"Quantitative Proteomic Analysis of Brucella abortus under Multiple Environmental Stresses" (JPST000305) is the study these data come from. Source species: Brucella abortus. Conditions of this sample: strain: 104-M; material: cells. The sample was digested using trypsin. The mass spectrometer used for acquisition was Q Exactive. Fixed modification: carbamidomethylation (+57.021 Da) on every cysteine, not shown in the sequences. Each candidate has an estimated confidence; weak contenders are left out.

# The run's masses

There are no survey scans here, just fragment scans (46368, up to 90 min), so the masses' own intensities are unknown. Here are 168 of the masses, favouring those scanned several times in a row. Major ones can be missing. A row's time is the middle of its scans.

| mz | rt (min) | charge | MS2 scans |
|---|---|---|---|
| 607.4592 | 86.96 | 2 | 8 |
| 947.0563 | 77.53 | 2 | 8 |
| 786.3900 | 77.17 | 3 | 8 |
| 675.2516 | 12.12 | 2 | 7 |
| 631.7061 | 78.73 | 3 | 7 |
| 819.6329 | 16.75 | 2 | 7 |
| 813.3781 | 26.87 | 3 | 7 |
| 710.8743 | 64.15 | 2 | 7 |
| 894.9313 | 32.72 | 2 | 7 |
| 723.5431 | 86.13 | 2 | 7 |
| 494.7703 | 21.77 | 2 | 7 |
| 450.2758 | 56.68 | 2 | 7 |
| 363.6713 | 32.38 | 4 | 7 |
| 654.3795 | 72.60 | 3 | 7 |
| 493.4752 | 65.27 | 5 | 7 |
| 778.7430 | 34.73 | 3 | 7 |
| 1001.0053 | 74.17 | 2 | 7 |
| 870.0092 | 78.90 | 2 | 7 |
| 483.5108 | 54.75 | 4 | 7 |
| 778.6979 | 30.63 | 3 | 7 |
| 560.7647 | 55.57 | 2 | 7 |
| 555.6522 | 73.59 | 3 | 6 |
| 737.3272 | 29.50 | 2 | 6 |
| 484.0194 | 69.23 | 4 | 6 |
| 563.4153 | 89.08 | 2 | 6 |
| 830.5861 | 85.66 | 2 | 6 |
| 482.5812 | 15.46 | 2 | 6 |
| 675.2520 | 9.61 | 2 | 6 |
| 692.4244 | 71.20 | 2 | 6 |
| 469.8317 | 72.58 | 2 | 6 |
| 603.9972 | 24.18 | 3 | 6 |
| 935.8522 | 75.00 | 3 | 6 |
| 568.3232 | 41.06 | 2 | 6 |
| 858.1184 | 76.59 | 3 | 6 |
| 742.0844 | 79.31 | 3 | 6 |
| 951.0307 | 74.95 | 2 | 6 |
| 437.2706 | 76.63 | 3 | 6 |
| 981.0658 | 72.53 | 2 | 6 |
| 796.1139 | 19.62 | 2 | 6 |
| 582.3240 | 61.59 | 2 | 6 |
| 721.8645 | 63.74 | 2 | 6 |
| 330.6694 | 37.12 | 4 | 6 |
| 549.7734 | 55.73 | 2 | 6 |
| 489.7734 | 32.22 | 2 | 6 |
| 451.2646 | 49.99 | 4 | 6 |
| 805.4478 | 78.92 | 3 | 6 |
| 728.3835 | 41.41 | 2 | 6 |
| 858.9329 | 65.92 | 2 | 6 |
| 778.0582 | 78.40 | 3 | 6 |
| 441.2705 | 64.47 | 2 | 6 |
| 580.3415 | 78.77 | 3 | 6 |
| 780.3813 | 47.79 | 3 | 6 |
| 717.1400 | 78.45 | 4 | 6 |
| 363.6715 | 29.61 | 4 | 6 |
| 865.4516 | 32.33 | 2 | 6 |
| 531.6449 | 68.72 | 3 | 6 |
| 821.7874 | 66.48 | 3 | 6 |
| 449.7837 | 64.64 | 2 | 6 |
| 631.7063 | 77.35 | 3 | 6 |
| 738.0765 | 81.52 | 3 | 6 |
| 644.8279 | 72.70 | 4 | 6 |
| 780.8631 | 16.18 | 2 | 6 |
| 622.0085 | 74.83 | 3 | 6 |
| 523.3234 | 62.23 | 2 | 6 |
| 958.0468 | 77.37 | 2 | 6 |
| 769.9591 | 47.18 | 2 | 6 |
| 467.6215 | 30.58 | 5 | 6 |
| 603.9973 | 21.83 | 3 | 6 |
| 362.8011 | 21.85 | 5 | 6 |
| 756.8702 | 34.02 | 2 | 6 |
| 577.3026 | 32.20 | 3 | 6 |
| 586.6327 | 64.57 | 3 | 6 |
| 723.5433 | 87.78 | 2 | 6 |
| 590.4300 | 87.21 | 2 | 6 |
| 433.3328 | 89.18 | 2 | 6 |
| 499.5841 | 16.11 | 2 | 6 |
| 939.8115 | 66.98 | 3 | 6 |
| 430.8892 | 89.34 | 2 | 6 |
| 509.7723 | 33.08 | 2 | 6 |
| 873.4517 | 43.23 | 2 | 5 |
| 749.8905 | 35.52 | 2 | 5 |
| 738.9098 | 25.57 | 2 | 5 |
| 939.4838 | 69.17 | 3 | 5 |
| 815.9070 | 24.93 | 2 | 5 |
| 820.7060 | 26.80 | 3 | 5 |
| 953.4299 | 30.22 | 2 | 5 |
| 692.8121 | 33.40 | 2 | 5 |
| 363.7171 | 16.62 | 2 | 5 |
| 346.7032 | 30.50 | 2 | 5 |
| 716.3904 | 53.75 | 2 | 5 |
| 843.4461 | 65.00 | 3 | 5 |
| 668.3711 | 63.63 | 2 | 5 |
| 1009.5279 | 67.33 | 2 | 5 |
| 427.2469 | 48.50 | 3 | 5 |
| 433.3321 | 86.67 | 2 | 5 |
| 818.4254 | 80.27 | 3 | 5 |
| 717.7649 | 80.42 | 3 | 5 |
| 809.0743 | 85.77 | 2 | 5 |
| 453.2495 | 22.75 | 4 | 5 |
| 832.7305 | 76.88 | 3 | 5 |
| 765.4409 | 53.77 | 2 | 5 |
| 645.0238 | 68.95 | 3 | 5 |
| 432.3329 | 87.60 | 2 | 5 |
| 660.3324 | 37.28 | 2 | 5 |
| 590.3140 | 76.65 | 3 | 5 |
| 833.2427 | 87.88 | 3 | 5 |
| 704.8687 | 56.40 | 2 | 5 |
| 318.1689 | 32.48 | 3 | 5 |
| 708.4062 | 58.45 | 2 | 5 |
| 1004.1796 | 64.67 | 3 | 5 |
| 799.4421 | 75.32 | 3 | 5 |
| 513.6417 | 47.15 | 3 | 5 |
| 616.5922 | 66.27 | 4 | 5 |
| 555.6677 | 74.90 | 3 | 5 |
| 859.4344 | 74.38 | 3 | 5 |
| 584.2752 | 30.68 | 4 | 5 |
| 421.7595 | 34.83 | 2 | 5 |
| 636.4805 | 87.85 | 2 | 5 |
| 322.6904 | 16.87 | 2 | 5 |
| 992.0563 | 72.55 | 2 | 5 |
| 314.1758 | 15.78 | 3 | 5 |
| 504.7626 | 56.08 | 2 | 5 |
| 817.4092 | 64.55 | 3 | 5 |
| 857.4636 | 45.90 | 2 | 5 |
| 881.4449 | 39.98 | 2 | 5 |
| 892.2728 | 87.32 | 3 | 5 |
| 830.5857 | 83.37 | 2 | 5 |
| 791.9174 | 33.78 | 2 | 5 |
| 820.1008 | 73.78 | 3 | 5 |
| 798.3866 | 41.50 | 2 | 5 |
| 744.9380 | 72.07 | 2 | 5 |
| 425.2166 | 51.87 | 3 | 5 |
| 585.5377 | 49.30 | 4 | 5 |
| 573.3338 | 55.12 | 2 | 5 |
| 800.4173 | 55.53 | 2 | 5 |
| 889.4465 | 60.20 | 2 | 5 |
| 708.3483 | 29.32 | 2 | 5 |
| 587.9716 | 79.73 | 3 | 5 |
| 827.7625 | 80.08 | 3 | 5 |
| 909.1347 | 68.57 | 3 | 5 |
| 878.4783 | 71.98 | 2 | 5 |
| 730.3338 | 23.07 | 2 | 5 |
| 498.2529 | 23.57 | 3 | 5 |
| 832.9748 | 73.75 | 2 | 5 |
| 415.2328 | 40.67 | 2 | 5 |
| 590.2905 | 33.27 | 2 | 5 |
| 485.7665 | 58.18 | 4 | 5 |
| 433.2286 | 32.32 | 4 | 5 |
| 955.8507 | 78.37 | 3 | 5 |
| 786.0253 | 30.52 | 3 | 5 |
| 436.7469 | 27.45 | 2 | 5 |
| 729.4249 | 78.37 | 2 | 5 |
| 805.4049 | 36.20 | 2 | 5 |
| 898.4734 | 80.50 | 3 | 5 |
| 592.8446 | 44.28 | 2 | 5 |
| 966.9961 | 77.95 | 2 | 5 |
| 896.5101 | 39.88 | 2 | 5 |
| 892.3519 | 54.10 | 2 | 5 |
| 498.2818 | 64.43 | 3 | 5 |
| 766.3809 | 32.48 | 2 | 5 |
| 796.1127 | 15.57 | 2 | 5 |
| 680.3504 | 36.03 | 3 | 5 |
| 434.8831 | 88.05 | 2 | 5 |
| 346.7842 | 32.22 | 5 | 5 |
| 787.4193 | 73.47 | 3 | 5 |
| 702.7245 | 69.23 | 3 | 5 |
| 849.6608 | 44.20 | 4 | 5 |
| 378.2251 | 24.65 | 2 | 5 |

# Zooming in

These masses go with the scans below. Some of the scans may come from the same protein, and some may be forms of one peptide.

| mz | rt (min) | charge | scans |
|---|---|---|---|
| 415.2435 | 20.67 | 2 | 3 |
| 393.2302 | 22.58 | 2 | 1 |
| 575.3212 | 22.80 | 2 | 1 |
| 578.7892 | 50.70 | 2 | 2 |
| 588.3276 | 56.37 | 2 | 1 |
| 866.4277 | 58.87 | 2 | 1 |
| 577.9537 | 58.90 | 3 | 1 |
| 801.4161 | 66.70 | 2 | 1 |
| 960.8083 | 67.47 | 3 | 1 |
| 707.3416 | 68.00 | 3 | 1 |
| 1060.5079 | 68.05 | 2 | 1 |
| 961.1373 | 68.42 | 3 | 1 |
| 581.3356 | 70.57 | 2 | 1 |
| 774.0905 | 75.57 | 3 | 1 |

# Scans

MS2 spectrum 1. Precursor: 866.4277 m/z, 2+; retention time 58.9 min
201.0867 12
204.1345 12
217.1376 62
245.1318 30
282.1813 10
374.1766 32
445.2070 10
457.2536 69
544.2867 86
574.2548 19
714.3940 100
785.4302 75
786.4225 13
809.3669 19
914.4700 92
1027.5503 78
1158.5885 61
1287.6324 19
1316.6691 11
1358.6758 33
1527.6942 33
Matched peaks: 457.2536 -> y5, 544.2867 -> y6, 714.3940 -> y8, 785.4302 -> y9, 914.4700 -> y10, 1027.5503 -> y11, 1158.5885 -> y12, 1287.6324 -> y13, 1358.6758 -> y14, 245.1318 -> b2, 374.1766 -> b3, 445.2070 -> b4, 574.2548 -> b5, 217.1376 -> a2, 201.0867 -> internal EA
Putative peptide: MLEAEMLEAGISPGAGR, 0.99

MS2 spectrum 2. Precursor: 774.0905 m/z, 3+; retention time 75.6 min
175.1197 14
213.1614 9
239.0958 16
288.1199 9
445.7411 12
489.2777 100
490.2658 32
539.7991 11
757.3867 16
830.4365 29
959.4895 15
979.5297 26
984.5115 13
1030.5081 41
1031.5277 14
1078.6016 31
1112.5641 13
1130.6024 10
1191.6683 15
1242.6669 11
Matched peaks: 175.1197 -> y1, 830.4365 -> y8, 959.4895 -> y9, 1030.5081 -> y10, 1242.6669 -> y12, 979.5297 -> b9, 490.2658 -> b9²⁺, 1078.6016 -> b10, 539.7991 -> b10²⁺, 1191.6683 -> b11, 1112.5641 -> y11-NH3, 445.7411 -> b8-H2O²⁺, 213.1614 -> internal VL
Putative peptide: RDPLPESLAVLVAEGDEIGLAR, 0.90

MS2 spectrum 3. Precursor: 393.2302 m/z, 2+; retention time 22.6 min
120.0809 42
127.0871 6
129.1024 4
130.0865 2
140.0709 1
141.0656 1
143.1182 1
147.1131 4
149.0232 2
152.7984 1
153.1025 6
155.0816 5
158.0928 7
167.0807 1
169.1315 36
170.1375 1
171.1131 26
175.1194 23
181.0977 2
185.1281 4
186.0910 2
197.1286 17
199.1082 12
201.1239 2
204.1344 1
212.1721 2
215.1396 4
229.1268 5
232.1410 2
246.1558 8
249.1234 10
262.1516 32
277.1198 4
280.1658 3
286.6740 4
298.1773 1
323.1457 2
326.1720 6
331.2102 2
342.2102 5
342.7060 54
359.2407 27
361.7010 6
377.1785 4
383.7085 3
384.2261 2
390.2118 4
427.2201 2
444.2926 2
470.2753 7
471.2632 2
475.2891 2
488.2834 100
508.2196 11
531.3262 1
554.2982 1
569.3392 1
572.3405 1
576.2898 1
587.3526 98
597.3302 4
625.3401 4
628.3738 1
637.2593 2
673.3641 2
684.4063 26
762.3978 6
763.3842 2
Matched peaks: 175.1194 -> y1, 246.1558 -> y2, 359.2407 -> y3, 488.2834 -> y4, 587.3526 -> y5, 684.4063 -> y6, 342.7060 -> y6²⁺, 199.1082 -> b2, 298.1773 -> b3, 427.2201 -> b4, 158.0928 -> y1-NH3, 470.2753 -> y4-H2O, 569.3392 -> y5-H2O, 181.0977 -> b2-H2O, 280.1658 -> b3-H2O, 171.1131 -> a2, 384.2261 -> parent-H2O²⁺, 185.1281 -> internal IA, 197.1286 -> internal PV, 326.1720 -> internal PVE
Putative peptide: TPVEIAR, 0.99

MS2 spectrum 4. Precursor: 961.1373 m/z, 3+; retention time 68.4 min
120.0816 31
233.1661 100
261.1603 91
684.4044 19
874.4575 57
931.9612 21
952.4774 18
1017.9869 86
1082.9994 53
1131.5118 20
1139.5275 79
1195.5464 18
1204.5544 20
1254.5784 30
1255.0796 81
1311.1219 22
Matched peaks: 874.4575 -> y14²⁺, 931.9612 -> y15²⁺, 1017.9869 -> y17²⁺, 1139.5275 -> y19²⁺, 1254.5784 -> y21²⁺, 1311.1219 -> y22²⁺, 261.1603 -> b2, 1195.5464 -> y20-NH3²⁺, 233.1661 -> a2, 120.0816 -> immonium F, 1255.0796 -> y21²⁺ isotope
Putative peptide: IFLTENEN(+0.98)GDSLCLRPEFTIPVCR, 0.85

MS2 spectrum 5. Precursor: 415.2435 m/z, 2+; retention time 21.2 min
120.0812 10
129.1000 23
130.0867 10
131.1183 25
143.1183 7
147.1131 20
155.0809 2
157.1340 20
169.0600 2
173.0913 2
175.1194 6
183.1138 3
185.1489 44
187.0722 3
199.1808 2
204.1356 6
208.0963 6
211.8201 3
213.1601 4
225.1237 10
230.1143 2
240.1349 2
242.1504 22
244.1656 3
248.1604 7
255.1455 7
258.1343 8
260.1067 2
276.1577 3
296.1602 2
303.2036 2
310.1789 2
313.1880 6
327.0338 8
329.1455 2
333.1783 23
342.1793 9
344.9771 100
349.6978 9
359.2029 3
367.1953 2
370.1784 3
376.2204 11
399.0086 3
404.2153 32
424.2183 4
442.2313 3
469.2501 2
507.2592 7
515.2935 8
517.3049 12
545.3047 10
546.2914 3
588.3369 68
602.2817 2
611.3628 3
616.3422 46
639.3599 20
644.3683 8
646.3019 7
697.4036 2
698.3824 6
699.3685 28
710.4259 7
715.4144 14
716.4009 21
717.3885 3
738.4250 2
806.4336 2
Matched peaks: 147.1131 -> y1, 276.1577 -> y2, 333.1783 -> y3, 404.2153 -> y4, 517.3049 -> y5, 588.3369 -> y6, 716.4009 -> y7, 242.1504 -> b2, 313.1880 -> b3, 130.0867 -> y1-NH3, 698.3824 -> y7-H2O, 699.3685 -> y7-NH3, 349.6978 -> y7-H2O²⁺, 225.1237 -> b2-NH3, 296.1602 -> b3-NH3
Putative peptide: LQALAGEK, 0.99
Probably mixed in: IVTGVSPR (2+, m/z 414.75): 175.1194 -> y1, 213.1601 -> b2, 359.2029 -> y3, 515.2935 -> y5, 616.3422 -> y6, 715.4144 -> y7

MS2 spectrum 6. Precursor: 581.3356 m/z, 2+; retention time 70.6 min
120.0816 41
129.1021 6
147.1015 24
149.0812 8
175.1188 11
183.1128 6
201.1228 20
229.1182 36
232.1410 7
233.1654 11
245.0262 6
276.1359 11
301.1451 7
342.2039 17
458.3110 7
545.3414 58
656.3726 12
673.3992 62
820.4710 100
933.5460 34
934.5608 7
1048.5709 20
Matched peaks: 175.1188 -> y1, 232.1410 -> y2, 458.3110 -> y4, 545.3414 -> y5, 673.3992 -> y6, 820.4710 -> y7, 933.5460 -> y8, 1048.5709 -> y9, 229.1182 -> b2, 342.2039 -> b3, 656.3726 -> y6-NH3, 201.1228 -> a2, 276.1359 -> internal FQ, 120.0816 -> immonium F
Putative peptide: LDIFQSIIGR, 0.99

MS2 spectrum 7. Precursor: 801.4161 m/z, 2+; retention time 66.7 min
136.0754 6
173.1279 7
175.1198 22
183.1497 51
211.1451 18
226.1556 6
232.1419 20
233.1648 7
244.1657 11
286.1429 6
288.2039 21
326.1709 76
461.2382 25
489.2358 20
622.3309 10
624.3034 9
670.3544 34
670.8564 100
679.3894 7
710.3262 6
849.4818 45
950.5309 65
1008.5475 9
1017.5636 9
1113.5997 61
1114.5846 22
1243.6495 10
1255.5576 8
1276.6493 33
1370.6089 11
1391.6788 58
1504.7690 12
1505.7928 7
Matched peaks: 175.1198 -> y1, 288.2039 -> y2, 679.3894 -> y5, 849.4818 -> y7, 950.5309 -> y8, 1113.5997 -> y9, 1276.6493 -> y10, 1391.6788 -> y11, 1504.7690 -> y12, 211.1451 -> b2, 326.1709 -> b3, 489.2358 -> b4, 183.1497 -> a2, 461.2382 -> a4, 136.0754 -> immonium Y
Putative peptide: PLDYYTGLVYEIR, 0.99

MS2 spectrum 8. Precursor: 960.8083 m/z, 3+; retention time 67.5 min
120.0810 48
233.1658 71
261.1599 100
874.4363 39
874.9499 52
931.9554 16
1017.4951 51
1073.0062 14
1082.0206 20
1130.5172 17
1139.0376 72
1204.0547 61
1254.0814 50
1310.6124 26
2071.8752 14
Compared with scan 4, the neutral mass is about 0.99 Da lighter. The peaks in common include that scan's b2 and y15²⁺. Shifted by that mass, divided by the ion's charge: scan 4's y17²⁺ to 1017.4951, y19²⁺ to 1139.0376, y21²⁺ to 1254.0814, y22²⁺ to 1310.6124.
Matched peaks: 874.4363 -> y14²⁺, 931.9554 -> y15²⁺, 1017.4951 -> y17²⁺, 1082.0206 -> y18²⁺, 1139.0376 -> y19²⁺, 1254.0814 -> y21²⁺, 1310.6124 -> y22²⁺, 261.1599 -> b2, 1073.0062 -> y18-H2O²⁺, 1130.5172 -> y19-NH3²⁺, 233.1658 -> a2, 120.0810 -> immonium F
Putative peptide: IFLTENENGDSLCLRPEFTIPVCR, 0.90

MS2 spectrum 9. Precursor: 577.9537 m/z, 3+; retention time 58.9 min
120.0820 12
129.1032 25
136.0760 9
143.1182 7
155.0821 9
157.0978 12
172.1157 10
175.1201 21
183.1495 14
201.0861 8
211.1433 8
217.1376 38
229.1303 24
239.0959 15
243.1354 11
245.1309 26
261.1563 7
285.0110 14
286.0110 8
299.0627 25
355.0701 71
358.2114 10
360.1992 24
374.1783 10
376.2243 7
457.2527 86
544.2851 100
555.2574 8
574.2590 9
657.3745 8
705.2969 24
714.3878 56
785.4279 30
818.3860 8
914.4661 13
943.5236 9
Same neutral mass as scan 1, in a different charge state and at about the same time. The peaks in common include that scan's b2, b3, b5, y5, y6, y8, y9 and y10.
Matched peaks: 175.1201 -> y1, 360.1992 -> y4, 457.2527 -> y5, 229.1303 -> y5²⁺, 544.2851 -> y6, 657.3745 -> y7, 714.3878 -> y8, 785.4279 -> y9, 914.4661 -> y10, 245.1309 -> b2, 374.1783 -> b3, 574.2590 -> b5, 705.2969 -> b6, 818.3860 -> b7, 217.1376 -> a2, 155.0821 -> internal PG, 201.0861 -> internal EA, 243.1354 -> internal LE
Putative peptide: MLEAEMLEAGISPGAGR, 0.99

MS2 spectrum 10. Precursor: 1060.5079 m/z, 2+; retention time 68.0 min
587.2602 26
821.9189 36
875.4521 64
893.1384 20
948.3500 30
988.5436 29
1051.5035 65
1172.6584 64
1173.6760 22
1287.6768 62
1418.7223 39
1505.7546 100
Matched peaks: 875.4521 -> y8, 988.5436 -> y9, 1172.6584 -> y11, 1287.6768 -> y12, 1418.7223 -> y13, 1505.7546 -> y14, 821.9189 -> y15²⁺, 948.3500 -> b9, 1051.5035 -> parent-H2O²⁺
Putative peptide: SFGDAHSMDLALAELTGTQR, 0.90

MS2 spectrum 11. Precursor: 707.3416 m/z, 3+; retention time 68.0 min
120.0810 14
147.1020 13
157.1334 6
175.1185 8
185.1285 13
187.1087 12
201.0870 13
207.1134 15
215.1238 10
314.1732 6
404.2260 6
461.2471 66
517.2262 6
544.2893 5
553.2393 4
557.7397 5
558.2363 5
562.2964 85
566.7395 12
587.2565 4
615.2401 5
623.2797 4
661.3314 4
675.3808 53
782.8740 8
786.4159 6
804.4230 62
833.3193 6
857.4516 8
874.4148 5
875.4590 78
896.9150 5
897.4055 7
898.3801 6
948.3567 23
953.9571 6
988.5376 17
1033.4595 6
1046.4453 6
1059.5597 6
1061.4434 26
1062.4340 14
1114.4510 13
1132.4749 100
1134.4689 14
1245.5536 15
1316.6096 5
Same neutral mass as scan 10, in a different charge state and at about the same time. Shared peaks include that scan's b9, y8 and y9.
Matched peaks: 175.1185 -> y1, 404.2260 -> y3, 461.2471 -> y4, 562.2964 -> y5, 675.3808 -> y6, 804.4230 -> y7, 875.4590 -> y8, 988.5376 -> y9, 1059.5597 -> y10, 615.2401 -> b6, 833.3193 -> b8, 948.3567 -> b9, 1061.4434 -> b10, 1132.4749 -> b11, 566.7395 -> b11²⁺, 1245.5536 -> b12, 623.2797 -> b12²⁺, 1316.6096 -> b13, 544.2893 -> y5-H2O, 786.4159 -> y7-H2O, 857.4516 -> y8-H2O, 1114.4510 -> b11-H2O, 557.7397 -> b11-H2O²⁺, 207.1134 -> a2, 587.2565 -> a6, 157.1334 -> internal LA-CO, 185.1285 -> internal LA, 201.0870 -> internal AE, 314.1732 -> internal LAE, 120.0810 -> immonium F, 558.2363 -> b11-H2O²⁺ isotope
Putative peptide: SFGDAHSMDLALAELTGTQR, 0.99

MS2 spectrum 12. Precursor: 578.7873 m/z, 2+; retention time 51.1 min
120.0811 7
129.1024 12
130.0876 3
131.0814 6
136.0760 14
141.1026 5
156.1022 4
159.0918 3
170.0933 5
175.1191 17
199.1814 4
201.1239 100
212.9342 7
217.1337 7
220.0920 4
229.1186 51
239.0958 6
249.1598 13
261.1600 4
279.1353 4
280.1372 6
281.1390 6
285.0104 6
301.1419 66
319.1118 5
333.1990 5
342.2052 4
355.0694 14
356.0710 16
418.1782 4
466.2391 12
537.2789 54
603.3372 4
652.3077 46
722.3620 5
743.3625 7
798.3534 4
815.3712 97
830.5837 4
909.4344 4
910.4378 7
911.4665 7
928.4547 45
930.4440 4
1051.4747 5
Matched peaks: 175.1191 -> y1, 466.2391 -> y4, 537.2789 -> y5, 652.3077 -> y6, 815.3712 -> y7, 928.4547 -> y8, 229.1186 -> b2, 342.2052 -> b3, 910.4378 -> y8-H2O, 201.1239 -> a2, 120.0811 -> immonium F, 136.0760 -> immonium Y
Putative peptide: DIIYDASFGR, 0.99

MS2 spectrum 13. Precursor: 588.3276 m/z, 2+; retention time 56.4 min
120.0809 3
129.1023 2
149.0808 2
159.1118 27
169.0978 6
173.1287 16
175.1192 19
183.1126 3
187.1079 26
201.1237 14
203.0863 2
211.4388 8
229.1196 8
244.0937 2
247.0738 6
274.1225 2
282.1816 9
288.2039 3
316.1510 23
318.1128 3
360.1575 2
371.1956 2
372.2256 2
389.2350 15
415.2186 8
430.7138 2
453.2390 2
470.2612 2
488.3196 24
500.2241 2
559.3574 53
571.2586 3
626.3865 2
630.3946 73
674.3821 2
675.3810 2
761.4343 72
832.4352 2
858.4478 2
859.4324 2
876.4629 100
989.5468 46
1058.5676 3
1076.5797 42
Matched peaks: 175.1192 -> y1, 288.2039 -> y2, 488.3196 -> y4, 559.3574 -> y5, 630.3946 -> y6, 761.4343 -> y7, 876.4629 -> y8, 989.5468 -> y9, 1076.5797 -> y10, 187.1079 -> b2, 415.2186 -> b4, 372.2256 -> y3-NH3, 858.4478 -> y8-H2O, 859.4324 -> y8-NH3, 1058.5676 -> y10-H2O, 169.0978 -> b2-H2O, 282.1816 -> b3-H2O, 159.1118 -> a2, 173.1287 -> internal SL-CO, 183.1126 -> internal SL-H2O, 201.1237 -> internal SL, 203.0863 -> internal MA, 229.1196 -> internal LD, 247.0738 -> internal DM, 274.1225 -> internal MAA, 316.1510 -> internal SLD, 318.1128 -> internal DMA, 360.1575 -> internal LDM
Putative peptide: VSLDMAAVTLR, 0.99

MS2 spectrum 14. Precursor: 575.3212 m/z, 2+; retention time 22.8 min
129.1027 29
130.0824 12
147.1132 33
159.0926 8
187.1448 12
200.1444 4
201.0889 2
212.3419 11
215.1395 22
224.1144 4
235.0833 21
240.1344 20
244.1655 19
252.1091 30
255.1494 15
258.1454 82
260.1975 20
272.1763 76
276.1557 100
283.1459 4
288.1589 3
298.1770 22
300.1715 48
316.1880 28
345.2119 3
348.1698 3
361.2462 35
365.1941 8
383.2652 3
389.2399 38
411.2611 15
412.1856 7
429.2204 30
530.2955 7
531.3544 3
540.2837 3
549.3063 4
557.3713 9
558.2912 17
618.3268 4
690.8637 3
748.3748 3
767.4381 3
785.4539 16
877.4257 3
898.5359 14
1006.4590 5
Matched peaks: 147.1132 -> y1, 244.1655 -> y2, 345.2119 -> y3, 785.4539 -> y8, 898.5359 -> y9, 252.1091 -> b2, 365.1941 -> b3, 549.3063 -> b5, 129.1027 -> y1-H2O, 767.4381 -> y8-H2O, 235.0833 -> b2-NH3, 348.1698 -> b3-NH3, 224.1144 -> a2
Putative peptide: NHIALNAATPK, 0.98

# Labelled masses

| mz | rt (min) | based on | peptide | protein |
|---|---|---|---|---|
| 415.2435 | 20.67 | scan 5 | LQALAGEK | hisZ |
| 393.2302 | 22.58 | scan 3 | TPVEIAR | hisZ |
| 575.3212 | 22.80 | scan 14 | NHIALNAATPK | hisZ |
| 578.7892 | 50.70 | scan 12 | DIIYDASFGR | hisZ |
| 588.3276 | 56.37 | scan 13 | VSLDMAAVTLR | hisZ |
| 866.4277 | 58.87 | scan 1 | MLEAEMLEAGISPGAGR | hisZ |
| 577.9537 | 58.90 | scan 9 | MLEAEMLEAGISPGAGR | hisZ |
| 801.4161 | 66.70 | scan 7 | PLDYYTGLVYEIR | hisZ |
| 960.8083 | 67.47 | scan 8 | IFLTENENGDSLCLRPEFTIPVCR | hisZ |
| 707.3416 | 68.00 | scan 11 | SFGDAHSMDLALAELTGTQR | hisZ |
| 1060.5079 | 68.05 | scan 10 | SFGDAHSMDLALAELTGTQR | hisZ |
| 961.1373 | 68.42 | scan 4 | IFLTENEN(+0.98)GDSLCLRPEFTIPVCR | hisZ |
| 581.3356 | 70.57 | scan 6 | LDIFQSIIGR | Transcriptional regulator, TetR family (Q57F68) |
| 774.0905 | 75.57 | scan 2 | RDPLPESLAVLVAEGDEIGLAR | hisZ |

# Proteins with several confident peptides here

- Scans 1, 2, 3, 4, 5, 7, 8, 9, 10, 11, 12, 13 and 14: 10 peptides of ATP phosphoribosyltransferase regulatory subunit (hisZ, Q579Q7). These scans cover residues 50-84, 170-235, 264-274, 307-329 and 370-377 of its 378 residues.